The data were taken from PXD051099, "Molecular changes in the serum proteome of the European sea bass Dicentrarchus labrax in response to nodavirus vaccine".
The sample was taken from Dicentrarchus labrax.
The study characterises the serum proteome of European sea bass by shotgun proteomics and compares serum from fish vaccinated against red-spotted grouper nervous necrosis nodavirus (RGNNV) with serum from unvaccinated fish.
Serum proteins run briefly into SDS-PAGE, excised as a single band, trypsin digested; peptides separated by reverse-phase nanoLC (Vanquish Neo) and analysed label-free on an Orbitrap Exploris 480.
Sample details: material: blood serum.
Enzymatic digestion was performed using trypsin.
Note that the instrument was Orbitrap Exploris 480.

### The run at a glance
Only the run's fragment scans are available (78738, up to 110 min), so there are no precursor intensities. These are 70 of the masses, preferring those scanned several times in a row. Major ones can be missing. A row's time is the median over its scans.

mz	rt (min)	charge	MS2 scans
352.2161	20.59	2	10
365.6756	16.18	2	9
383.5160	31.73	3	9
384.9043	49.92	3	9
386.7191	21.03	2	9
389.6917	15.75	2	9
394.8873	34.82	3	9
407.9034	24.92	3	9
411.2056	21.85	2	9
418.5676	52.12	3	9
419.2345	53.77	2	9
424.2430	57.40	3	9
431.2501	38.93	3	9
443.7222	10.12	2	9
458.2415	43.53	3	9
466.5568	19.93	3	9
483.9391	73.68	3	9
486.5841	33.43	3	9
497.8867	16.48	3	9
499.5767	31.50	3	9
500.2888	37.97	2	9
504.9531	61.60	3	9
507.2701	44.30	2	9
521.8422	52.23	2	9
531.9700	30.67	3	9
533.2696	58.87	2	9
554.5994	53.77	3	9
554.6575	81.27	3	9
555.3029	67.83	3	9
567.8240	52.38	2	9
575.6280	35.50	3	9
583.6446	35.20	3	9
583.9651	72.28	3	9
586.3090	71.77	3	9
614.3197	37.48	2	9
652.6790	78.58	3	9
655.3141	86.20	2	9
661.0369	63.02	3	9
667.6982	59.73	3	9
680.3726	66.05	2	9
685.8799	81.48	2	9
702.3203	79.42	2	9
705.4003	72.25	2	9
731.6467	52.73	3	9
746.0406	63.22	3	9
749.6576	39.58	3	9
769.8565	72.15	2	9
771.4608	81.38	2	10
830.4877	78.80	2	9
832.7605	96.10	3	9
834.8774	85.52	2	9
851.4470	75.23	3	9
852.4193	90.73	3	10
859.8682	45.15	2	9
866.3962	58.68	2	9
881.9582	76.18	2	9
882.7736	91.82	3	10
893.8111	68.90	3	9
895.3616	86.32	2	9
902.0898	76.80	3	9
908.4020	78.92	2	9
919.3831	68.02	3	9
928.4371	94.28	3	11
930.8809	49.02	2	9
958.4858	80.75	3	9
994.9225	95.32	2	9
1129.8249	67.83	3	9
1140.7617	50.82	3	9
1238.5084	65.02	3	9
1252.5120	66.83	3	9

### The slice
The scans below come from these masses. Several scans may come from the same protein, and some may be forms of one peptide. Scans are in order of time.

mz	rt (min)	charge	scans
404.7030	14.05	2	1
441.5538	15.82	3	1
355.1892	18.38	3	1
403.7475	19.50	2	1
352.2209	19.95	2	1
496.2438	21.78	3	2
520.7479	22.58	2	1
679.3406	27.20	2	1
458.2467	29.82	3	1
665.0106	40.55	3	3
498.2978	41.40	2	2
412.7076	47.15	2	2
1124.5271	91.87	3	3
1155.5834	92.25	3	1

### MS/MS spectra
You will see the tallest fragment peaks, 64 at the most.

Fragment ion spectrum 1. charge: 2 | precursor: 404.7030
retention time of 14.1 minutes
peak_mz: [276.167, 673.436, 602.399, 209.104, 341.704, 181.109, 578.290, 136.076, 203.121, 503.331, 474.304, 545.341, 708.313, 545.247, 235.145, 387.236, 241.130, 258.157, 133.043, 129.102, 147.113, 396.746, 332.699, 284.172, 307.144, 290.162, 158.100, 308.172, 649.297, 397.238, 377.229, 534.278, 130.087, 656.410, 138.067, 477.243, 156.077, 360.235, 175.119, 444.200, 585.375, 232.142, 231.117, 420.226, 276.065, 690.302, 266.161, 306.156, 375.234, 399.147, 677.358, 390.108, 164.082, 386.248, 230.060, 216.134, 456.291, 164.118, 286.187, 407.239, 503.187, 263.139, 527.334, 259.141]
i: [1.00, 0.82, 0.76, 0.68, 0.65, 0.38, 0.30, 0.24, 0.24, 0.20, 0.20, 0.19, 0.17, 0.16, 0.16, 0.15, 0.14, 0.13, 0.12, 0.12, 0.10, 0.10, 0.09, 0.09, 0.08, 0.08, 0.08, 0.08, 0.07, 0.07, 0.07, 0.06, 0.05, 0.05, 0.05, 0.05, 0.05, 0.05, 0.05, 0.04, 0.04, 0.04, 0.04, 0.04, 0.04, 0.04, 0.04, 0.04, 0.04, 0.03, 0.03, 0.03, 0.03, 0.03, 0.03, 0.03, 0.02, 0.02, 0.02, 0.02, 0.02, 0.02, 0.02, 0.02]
Annotated peaks:
| m/z | ion |
|---|---|
| 175.119 | y1 +R |
| 420.226 | y4 +SSA |
| 477.243 | y5 +G |
| 578.290 | y6 +T |
| 677.358 | y7 +V |
| 231.117 | b2 +MV |
| 545.247 | b6-H2O |
| 203.121 | a2 |
Plausible peptides: {"MVTGSSAR": "90%"}
Source protein: Alpha-2-macroglobulin (LOC127362163, A0A8P4KEH9)

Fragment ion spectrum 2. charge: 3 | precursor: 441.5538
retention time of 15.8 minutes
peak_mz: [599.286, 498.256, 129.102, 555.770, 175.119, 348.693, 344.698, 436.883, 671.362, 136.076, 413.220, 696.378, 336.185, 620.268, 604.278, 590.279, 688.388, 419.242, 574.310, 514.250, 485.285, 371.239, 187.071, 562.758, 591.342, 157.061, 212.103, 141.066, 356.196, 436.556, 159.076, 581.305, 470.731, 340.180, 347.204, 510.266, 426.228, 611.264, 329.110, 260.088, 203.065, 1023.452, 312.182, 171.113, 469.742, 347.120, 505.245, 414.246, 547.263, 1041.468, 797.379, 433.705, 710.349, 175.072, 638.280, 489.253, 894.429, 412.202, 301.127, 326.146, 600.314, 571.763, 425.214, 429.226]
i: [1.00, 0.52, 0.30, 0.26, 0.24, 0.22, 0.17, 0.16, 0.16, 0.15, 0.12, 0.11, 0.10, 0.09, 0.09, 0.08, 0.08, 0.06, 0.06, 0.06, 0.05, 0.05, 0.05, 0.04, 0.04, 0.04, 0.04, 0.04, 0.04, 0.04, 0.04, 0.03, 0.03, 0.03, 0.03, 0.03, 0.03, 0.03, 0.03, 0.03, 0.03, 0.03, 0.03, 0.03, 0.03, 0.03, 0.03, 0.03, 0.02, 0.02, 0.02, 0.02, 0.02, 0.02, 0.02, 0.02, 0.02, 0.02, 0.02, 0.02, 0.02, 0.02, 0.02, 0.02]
Annotated peaks:
| m/z | ion |
|---|---|
| 175.119 | y1 +R |
| 347.204 | y3 +AT |
| 510.266 | y4 +Y |
| 581.305 | y5 +A |
| 710.349 | y6 +E |
| 797.379 | y7 +S |
| 894.429 | y8 +P |
| 429.226 | b3 +KYH |
| 412.202 | b3-NH3 |
| 136.076 | imm Y |
Plausible peptides: {"KYHPSEAYATR": "90%"}
Source protein: Anion exchange protein (A0A8C4NLS8)

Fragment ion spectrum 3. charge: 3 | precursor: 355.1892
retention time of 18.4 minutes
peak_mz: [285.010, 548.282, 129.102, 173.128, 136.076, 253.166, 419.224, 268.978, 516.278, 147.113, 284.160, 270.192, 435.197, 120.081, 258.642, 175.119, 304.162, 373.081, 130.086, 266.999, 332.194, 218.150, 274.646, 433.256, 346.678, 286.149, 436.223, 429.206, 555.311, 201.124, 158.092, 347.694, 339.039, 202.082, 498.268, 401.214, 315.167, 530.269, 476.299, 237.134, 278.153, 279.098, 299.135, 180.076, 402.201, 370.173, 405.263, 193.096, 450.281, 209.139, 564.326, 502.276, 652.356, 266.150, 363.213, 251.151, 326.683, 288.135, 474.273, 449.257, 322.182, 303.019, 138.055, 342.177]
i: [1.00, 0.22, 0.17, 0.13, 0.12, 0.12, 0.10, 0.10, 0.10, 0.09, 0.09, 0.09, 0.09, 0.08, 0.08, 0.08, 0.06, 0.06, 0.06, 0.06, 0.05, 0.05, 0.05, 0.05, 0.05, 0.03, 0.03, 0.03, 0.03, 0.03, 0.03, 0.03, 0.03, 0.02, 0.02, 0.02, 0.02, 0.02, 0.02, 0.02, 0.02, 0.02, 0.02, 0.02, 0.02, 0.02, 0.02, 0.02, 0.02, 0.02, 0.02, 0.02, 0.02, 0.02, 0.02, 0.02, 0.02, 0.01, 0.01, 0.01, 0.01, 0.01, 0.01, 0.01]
Annotated peaks:
| m/z | ion |
|---|---|
| 147.113 | y1 +K |
| 218.150 | y2 +A |
| 332.194 | y3 +N |
| 419.224 | y4 +S |
| 516.278 | y5 +P |
| 258.642 | y5^2 |
| 270.192 | b2 +LR |
| 433.256 | b3 +Y |
| 548.282 | b4 +D |
| 274.646 | b4^2 |
| 129.102 | y1-H2O |
| 130.086 | y1-NH3 |
| 201.124 | y2-NH3 |
| 315.167 | y3-NH3 |
| 401.214 | y4-H2O |
| 402.201 | y4-NH3 |
| 498.268 | y5-H2O |
| 253.166 | b2-NH3 |
| 530.269 | b4-H2O |
| 405.263 | a3 |
| 299.135 | PSN internal |
| 370.173 | PSNA internal |
| 435.197 | RYD internal |
| 136.076 | imm Y |
Plausible peptides: {"LRYDPSNAK": "99%"}
Source protein: Carbonic anhydrase (cahz, A0A8P4KG53)

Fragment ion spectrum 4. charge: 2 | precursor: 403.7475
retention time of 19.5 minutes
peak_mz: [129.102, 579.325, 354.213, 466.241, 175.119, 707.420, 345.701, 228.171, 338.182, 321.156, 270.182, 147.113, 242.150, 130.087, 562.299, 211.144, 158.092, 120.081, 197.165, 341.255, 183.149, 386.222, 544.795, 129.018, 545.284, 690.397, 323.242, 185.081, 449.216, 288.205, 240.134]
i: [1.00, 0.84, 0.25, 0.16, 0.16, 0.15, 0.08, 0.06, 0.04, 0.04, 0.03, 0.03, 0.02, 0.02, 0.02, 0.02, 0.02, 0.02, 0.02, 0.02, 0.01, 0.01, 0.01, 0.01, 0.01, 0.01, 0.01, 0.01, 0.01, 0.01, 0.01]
Annotated peaks: -
Plausible peptides: no confident match

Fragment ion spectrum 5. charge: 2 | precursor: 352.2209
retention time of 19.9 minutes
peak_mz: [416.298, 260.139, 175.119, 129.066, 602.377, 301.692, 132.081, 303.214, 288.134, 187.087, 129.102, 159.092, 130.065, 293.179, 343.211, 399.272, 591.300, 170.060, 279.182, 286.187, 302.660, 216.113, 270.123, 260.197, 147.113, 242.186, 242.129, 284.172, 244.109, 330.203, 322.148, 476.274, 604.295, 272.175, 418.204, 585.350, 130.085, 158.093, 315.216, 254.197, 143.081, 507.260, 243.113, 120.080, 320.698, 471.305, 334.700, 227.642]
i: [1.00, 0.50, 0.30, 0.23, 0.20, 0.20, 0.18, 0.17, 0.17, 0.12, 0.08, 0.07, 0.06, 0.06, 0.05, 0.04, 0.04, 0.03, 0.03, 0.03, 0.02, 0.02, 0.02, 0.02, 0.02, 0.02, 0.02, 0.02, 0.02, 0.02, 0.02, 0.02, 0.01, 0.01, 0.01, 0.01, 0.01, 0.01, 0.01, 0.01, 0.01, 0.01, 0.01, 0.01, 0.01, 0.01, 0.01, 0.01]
Annotated peaks: -
Plausible peptides: no reliable match

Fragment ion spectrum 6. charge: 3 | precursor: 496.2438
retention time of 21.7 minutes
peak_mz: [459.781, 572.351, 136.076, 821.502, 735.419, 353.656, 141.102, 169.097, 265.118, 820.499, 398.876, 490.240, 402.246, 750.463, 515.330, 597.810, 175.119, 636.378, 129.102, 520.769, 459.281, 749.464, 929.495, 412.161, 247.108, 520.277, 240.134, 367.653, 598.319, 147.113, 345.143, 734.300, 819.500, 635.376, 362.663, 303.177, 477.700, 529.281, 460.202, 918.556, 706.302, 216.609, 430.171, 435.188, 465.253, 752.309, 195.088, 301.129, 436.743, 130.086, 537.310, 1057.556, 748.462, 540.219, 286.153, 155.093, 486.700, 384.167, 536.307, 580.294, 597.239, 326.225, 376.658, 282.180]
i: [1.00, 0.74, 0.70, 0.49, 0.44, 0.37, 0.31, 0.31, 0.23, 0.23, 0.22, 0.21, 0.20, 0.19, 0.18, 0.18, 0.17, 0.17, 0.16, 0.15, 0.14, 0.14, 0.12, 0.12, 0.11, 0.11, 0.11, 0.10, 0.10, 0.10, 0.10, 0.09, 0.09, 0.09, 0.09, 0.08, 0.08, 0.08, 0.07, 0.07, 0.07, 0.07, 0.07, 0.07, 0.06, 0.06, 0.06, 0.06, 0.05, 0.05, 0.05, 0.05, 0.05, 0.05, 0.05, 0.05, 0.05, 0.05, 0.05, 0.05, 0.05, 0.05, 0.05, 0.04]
Annotated peaks:
| m/z | ion |
|---|---|
| 175.119 | y1 +R |
| 303.177 | y2 +Q |
| 402.246 | y3 +V |
| 515.330 | y4 +L |
| 572.351 | y5 +G |
| 735.419 | y6 +Y |
| 436.743 | y7^2 +H |
| 929.495 | y8 +G |
| 465.253 | y8^2 |
| 1057.556 | y9 +Q |
| 529.281 | y9^2 |
| 597.810 | y10^2 +H |
| 398.876 | y10^3 |
| 430.171 | b3 +EYH |
| 752.309 | b6 +QGH |
| 376.658 | b6^2 |
| 486.700 | b8^2 +YG |
| 286.153 | y2-NH3 |
| 520.769 | y9-NH3^2 |
| 412.161 | b3-H2O |
| 540.219 | b4-H2O |
| 597.239 | b5-H2O |
| 734.300 | b6-H2O |
| 367.653 | b6-H2O^2 |
| 477.700 | b8-H2O^2 |
| 265.118 | a2 |
| 490.240 | prec-H2O^3 |
| 195.088 | GH internal |
| 301.129 | YH internal |
| 460.202 | HQGH internal |
| 136.076 | imm Y |
Plausible peptides: {"EYHQGHYGLVQR": "99%"}
Source protein: Alpha-2-macroglobulin (LOC127362163, A0A8P4KEH9)

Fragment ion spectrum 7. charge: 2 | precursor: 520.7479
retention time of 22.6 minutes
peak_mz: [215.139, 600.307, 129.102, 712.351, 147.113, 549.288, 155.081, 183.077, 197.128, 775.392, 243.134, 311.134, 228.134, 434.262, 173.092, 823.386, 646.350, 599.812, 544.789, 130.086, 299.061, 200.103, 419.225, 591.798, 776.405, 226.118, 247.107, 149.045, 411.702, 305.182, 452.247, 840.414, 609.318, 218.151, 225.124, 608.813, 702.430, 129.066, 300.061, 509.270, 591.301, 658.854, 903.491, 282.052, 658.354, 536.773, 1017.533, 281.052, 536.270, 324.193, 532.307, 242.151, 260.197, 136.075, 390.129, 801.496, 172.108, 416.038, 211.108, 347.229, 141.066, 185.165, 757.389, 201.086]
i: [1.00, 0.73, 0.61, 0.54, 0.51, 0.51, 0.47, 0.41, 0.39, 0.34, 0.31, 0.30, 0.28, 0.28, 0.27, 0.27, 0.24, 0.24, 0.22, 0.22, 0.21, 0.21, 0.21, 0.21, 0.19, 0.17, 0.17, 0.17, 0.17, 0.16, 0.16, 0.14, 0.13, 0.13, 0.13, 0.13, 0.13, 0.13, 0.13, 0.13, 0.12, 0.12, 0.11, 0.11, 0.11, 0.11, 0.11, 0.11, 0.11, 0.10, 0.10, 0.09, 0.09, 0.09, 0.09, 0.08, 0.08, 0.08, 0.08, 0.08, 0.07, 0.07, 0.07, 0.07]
Annotated peaks:
| m/z | ion |
|---|---|
| 147.113 | y1 +K |
| 260.197 | y2 +L |
| 347.229 | y3 +S |
| 434.262 | y4 +S |
| 549.288 | y5 +D |
| 712.351 | y6 +Y |
| 840.414 | y7 +Q |
| 201.086 | b2 +EA |
| 129.102 | y1-H2O |
| 130.086 | y1-NH3 |
| 823.386 | y7-NH3 |
| 411.702 | y7-H2O^2 |
| 183.077 | b2-H2O |
| 311.134 | b3-H2O |
| 173.092 | a2 |
| 136.075 | imm Y |
Plausible peptides: {"EAQYDSSLK": "99%"}
Source protein: Carbonic anhydrase (cahz, A0A8P4KG53)
Probably co-isolated: ELVQANKENLNSAK/3 at m/z 519.95, with y2 218.151, b2 243.134, y3 305.182, y4 419.225, y5 532.307, y6 646.350, y7 775.392, y8 903.491, y9 1017.533

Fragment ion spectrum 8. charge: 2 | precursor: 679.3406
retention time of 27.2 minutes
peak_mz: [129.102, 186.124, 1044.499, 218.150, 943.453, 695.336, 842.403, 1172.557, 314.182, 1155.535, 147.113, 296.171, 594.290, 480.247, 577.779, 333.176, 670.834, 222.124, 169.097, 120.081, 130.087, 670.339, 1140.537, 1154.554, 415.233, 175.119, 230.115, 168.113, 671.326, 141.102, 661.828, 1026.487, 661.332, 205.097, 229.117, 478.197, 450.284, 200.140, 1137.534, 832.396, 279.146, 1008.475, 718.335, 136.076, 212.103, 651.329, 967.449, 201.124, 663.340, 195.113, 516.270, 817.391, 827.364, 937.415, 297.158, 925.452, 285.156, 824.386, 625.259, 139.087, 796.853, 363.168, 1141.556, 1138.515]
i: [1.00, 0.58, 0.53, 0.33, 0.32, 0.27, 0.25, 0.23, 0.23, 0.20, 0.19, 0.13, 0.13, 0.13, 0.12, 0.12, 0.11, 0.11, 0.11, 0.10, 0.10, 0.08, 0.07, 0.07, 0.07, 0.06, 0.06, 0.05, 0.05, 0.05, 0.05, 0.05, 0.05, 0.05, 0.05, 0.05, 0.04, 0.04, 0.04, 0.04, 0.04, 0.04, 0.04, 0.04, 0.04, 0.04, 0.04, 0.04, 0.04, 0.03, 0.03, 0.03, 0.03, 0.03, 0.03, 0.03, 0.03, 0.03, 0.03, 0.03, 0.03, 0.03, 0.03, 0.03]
Annotated peaks:
| m/z | ion |
|---|---|
| 147.113 | y1 +K |
| 218.150 | y2 +A |
| 333.176 | y3 +D |
| 480.247 | y4 +F |
| 594.290 | y5 +N |
| 695.336 | y6 +T |
| 842.403 | y7 +F |
| 943.453 | y8 +T |
| 1044.499 | y9 +T |
| 1172.557 | y10 +Q |
| 186.124 | b2 +GK |
| 314.182 | b3 +Q |
| 415.233 | b4 +T |
| 663.340 | b6 +TF |
| 1140.537 | b10 |
| 129.102 | y1-H2O |
| 130.087 | y1-NH3 |
| 200.140 | y2-H2O |
| 201.124 | y2-NH3 |
| 824.386 | y7-H2O |
| 1026.487 | y9-H2O |
| 1154.554 | y10-H2O |
| 1155.535 | y10-NH3 |
| 577.779 | y10-H2O^2 |
| 168.113 | b2-H2O |
| 169.097 | b2-NH3 |
| 296.171 | b3-H2O |
| 297.158 | b3-NH3 |
| 1008.475 | b9-NH3 |
| 670.339 | prec-H2O^2 |
| 670.834 | prec-NH3^2 |
| 212.103 | QT-H2O internal |
| 230.115 | QT internal |
| 363.168 | FTN internal |
| 478.197 | TNFD internal |
| 120.081 | imm F |
Plausible peptides: {"GKQTTFTNFDAK": "99%"}
Source protein: Carbonic anhydrase (cahz, A0A8P4KG53)

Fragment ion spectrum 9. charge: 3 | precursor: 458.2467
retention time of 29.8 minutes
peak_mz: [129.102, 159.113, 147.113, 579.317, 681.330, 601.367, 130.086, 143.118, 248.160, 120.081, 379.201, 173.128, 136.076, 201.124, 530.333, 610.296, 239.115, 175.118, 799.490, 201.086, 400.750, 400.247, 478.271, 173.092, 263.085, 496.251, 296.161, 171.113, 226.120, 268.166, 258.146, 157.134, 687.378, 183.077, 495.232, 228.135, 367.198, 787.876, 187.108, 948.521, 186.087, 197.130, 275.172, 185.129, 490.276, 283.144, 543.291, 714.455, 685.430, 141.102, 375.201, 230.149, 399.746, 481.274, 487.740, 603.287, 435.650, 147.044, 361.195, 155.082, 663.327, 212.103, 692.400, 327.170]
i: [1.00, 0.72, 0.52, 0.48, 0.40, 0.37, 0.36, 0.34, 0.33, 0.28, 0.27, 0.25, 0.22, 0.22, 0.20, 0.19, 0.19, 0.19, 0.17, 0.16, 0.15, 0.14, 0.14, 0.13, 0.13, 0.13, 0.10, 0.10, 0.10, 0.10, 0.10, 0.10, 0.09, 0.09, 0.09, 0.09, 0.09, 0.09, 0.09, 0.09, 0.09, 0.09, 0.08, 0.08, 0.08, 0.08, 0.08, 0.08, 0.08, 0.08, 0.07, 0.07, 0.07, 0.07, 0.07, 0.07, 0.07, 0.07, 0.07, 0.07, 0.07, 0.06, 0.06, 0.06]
Annotated peaks:
| m/z | ion |
|---|---|
| 147.113 | y1 +K |
| 248.160 | y2 +T |
| 379.201 | y3 +M |
| 478.271 | y4 +V |
| 579.317 | y5 +T |
| 692.400 | y6 +L |
| 948.521 | y9 +ANA |
| 543.291 | y10^2 +H |
| 187.108 | b2 +SV |
| 496.251 | b5 +THA |
| 610.296 | b6 +N |
| 681.330 | b7 +A |
| 129.102 | y1-H2O |
| 130.086 | y1-NH3 |
| 230.149 | y2-H2O |
| 361.195 | y3-H2O |
| 663.327 | b7-H2O |
| 159.113 | a2 |
Plausible peptides: {"SVTHANALTVMTK": "99%"}
Source protein: Anion exchange protein (A0A8C4NLS8)

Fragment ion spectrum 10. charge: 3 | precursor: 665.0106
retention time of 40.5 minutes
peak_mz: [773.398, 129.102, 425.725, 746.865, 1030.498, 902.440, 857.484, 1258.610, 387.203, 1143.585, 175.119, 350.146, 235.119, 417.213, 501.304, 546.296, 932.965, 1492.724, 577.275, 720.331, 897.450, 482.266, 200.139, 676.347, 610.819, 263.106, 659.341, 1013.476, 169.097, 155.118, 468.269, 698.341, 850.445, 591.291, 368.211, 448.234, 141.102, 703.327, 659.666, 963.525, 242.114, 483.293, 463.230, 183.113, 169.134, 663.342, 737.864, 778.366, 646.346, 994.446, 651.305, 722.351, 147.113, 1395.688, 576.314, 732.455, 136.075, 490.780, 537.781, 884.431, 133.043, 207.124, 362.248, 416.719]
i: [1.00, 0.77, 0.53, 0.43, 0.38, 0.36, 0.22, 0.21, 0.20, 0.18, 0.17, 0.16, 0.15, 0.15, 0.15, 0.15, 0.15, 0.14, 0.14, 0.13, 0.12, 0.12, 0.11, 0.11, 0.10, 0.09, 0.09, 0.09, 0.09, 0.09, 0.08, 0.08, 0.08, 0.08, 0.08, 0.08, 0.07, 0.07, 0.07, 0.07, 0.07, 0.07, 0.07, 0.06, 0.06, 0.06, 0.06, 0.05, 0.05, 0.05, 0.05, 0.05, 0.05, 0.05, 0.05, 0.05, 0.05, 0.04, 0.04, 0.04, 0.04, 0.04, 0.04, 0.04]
Annotated peaks:
| m/z | ion |
|---|---|
| 175.119 | y1 +R |
| 448.234 | y3 +C(+57.02)L |
| 577.275 | y4 +E |
| 676.347 | y5 +V |
| 773.398 | y6 +P |
| 387.203 | y6^2 |
| 902.440 | y7 +E |
| 1030.498 | y8 +Q |
| 1143.585 | y9 +I |
| 1258.610 | y10 +D |
| 698.341 | y11^2 +H |
| 1492.724 | y12 +P |
| 746.865 | y12^2 |
| 897.450 | y15^2 +TSI |
| 932.965 | y16^2 +A |
| 200.139 | b2 +KA |
| 501.304 | b5 +TSI |
| 368.211 | b7^2 +PH |
| 850.445 | b8 +D |
| 425.725 | b8^2 |
| 963.525 | b9 +I |
| 482.266 | b9^2 |
| 546.296 | b10^2 +Q |
| 610.819 | b11^2 +E |
| 659.341 | b12^2 +P |
| 884.431 | y7-H2O |
| 1013.476 | y8-NH3 |
| 737.864 | y12-H2O^2 |
| 183.113 | b2-NH3 |
| 483.293 | b5-H2O |
| 416.719 | b8-H2O^2 |
| 417.213 | b8-NH3^2 |
| 537.781 | b10-NH3^2 |
| 207.124 | PH-CO internal |
| 235.119 | PH internal |
| 350.146 | PHD internal |
| 463.230 | IPHD internal |
| 591.291 | PHDIQ internal |
| 720.331 | PHDIQE internal |
| 133.043 | imm C(cam) |
Plausible peptides: {"KATSIPHDIQEPVEC(+57.02)LR": "99%"}
Source protein: Alpha-2-macroglobulin (LOC127362163, A0A8P4KEH9)

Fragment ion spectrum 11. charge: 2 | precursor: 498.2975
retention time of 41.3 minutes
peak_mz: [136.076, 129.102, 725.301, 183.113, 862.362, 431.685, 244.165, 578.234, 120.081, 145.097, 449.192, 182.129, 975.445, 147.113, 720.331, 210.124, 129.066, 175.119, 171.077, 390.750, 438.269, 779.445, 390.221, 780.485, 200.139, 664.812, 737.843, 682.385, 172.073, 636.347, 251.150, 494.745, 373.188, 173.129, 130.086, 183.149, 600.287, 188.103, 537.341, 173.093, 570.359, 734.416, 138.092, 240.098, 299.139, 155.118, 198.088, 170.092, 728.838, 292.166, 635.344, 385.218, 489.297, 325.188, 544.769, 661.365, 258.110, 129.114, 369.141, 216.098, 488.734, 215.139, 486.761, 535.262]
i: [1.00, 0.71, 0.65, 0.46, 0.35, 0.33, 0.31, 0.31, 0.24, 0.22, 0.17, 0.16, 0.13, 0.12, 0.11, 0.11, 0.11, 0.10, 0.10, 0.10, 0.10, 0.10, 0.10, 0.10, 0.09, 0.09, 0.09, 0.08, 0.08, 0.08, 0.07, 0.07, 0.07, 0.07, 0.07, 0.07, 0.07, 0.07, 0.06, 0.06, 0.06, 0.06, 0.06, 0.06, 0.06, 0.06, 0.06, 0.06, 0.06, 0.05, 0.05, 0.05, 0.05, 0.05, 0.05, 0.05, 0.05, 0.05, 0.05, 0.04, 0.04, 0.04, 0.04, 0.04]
Annotated peaks:
| m/z | ion |
|---|---|
| 147.113 | y1 +K |
| 244.165 | y2 +P |
| 570.359 | y5 +NIV |
| 390.750 | y7^2 +PI |
| 216.098 | b2 +QS |
| 129.102 | y1-H2O |
| 130.086 | y1-NH3 |
| 198.088 | b2-H2O |
| 635.344 | b6-H2O |
| 734.416 | b7-H2O |
| 188.103 | a2 |
| 489.297 | prec-H2O^2 |
Plausible peptides: {"QSPINIVPK": "90%"}
Source protein: Carbonic anhydrase (cahz, A0A8P4KG53)

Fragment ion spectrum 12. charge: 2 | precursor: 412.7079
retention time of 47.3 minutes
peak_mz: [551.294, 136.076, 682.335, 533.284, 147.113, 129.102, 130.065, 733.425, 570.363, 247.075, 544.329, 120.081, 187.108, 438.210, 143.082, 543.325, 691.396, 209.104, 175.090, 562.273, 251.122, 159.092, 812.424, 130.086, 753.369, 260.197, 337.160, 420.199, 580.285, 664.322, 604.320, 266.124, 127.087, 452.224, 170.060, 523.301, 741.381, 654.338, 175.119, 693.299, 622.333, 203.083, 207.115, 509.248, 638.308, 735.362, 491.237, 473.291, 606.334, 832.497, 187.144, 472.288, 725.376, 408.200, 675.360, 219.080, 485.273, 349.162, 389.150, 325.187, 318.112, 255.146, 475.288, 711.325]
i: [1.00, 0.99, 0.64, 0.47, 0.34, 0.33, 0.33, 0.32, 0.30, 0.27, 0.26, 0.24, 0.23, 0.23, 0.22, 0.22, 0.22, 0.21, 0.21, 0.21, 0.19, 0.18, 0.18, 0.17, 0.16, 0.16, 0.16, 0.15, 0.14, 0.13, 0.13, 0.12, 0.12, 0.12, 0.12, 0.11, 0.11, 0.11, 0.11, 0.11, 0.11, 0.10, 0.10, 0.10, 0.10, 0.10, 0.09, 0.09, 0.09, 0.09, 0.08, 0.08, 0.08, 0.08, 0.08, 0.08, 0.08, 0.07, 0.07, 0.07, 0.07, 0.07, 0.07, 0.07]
Annotated peaks: -
Plausible peptides: unknown

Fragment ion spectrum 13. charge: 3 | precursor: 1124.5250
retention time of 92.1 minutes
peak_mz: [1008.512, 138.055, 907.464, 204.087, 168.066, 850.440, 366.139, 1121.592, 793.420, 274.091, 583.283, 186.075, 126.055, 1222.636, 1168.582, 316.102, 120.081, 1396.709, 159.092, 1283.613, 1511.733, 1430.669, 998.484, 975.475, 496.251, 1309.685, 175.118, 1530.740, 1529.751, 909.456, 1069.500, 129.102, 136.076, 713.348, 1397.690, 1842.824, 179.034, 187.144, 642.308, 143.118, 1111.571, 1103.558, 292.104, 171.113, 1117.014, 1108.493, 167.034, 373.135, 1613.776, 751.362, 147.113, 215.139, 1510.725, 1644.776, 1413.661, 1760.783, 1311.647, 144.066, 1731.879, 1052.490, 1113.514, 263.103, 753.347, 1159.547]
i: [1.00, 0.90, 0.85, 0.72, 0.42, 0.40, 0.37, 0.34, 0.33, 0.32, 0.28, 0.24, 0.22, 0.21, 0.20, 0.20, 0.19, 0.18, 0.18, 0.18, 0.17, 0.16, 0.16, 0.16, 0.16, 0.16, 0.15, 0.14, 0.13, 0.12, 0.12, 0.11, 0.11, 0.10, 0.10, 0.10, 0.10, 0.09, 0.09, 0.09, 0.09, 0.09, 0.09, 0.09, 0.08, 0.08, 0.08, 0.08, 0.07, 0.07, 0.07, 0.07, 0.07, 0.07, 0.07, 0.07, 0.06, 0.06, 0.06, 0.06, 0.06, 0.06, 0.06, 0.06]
Annotated peaks:
| m/z | ion |
|---|---|
| 175.118 | y1 +R |
| 496.251 | y4 +GTY |
| 583.283 | y5 +S |
| 793.420 | y7 +PI |
| 850.440 | y8 +G |
| 907.464 | y9 +G |
| 1008.512 | y10 +T |
| 1121.592 | y11 +L |
| 1222.636 | y12 +T |
| 1309.685 | y13 +S |
| 1396.709 | y14 +S |
| 1511.733 | y15 +D |
| 1842.824 | y18 +DDT |
| 171.113 | b2 +GI |
| 1069.500 | b10 |
| 1168.582 | b11 +V |
| 1283.613 | b12 +D |
| 642.308 | b12^2 |
| 1430.669 | b13 +F |
| 1529.751 | b14 +V |
| 1644.776 | b15 +D |
| 1052.490 | b10-NH3 |
| 1413.661 | b13-NH3 |
| 143.118 | a2 |
| 187.144 | TL-CO internal |
| 215.139 | TL internal |
| 263.103 | DF internal |
| 120.081 | imm F |
| 136.076 | imm Y |
Plausible peptides: {"GILNN(+0.98)GHSFQVDFVDDTDSSTLTGGPISGTYR": "75%", "GILN(+0.98)NGHSFQVDFVDDTDSSTLTGGPISGTYR": "15%", "GILNNGHSFQ(+0.98)VDFVDDTDSSTLTGGPISGTYR": "10%"}
Source protein: Carbonic anhydrase (cahz, A0A8P4KG53)

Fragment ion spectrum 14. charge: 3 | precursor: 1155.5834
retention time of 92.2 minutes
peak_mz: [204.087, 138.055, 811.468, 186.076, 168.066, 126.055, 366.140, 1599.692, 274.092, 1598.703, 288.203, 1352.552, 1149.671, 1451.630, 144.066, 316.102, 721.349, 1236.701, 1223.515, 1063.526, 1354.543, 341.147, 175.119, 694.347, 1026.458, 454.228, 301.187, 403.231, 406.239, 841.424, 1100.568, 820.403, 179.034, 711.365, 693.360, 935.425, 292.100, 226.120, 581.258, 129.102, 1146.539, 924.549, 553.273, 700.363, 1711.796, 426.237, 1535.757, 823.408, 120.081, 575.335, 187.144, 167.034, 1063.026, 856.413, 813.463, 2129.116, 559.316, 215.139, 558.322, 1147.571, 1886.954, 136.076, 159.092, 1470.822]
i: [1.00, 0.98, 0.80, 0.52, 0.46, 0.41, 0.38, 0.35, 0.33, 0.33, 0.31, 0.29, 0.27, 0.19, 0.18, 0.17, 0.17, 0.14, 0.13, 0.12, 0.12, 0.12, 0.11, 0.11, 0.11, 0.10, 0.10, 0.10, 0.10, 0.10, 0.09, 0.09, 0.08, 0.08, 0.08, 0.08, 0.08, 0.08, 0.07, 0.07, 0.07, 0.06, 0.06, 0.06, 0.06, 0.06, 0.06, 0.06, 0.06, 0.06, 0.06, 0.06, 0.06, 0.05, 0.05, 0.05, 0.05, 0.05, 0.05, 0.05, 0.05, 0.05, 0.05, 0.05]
Annotated peaks:
| m/z | ion |
|---|---|
| 175.119 | y1 +R |
| 811.468 | y7 |
| 406.239 | y7^2 |
| 924.549 | y8 +L |
| 1149.671 | y10 +PQ |
| 575.335 | y10^2 |
| 1236.701 | y11 +S |
| 215.139 | b2 +TI |
| 841.424 | b8-H2O |
| 1535.757 | b30-NH3^2 |
| 187.144 | a2 |
| 120.081 | imm F |
Plausible peptides: {"TIMSEPTVRM(+15.99)VTGSSARGGSGFSPQLPPIETVR isolated at M+3": "35%", "TIM(+15.99)SEPTVRMVTGSSARGGSGFSPQLPPIETVR isolated at M+3": "20%"}
Source protein: Alpha-2-macroglobulin (LOC127362163, A0A8P4KEH9), if the peptide is right

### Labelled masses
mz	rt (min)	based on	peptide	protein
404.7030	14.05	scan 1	MVTGSSAR	Alpha-2-macroglobulin (A0A8P4KEH9)
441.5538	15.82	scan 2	KYHPSEAYATR	Anion exchange protein (A0A8C4NLS8)
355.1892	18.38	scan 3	LRYDPSNAK	cahz
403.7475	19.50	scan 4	unlabelled	-
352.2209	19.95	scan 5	unlabelled	-
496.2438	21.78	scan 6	EYHQGHYGLVQR	Alpha-2-macroglobulin (A0A8P4KEH9)
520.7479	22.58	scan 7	EAQYDSSLK	cahz
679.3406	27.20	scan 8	GKQTTFTNFDAK	cahz
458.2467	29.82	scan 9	SVTHANALTVMTK	Anion exchange protein (A0A8C4NLS8)
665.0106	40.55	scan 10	KATSIPHDIQEPVEC(+57.02)LR	Alpha-2-macroglobulin (A0A8P4KEH9)
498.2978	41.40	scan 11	QSPINIVPK	cahz
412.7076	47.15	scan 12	unlabelled	-
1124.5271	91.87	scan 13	GILNN(+0.98)GHSFQVDFVDDTDSSTLTGGPISGTYR (site uncertain)	cahz
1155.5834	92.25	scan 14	TIMSEPTVRM(+15.99)VTGSSARGGSGFSPQLPPIETVR isolated at M+3 (only a guess)	Alpha-2-macroglobulin (A0A8P4KEH9), if the peptide is right

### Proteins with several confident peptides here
- Scans 1, 6 and 10: 3 peptides of Alpha-2-macroglobulin (LOC127362163, A0A8P4KEH9). These scans cover residues 637-653, 703-714 and 728-735 of its 1464 residues. Scan 14 may belong here too.
- Scans 2 and 9: 2 peptides of Anion exchange protein (A0A8C4NLS8). These scans cover residues 735-747 and 817-827 of its 910 residues.
- Scans 3, 7, 8, 11 and 13: 5 peptides of Carbonic anhydrase (cahz, A0A8P4KG53). These scans cover residues 28-45, 49-89 and 170-181 of its 260 residues.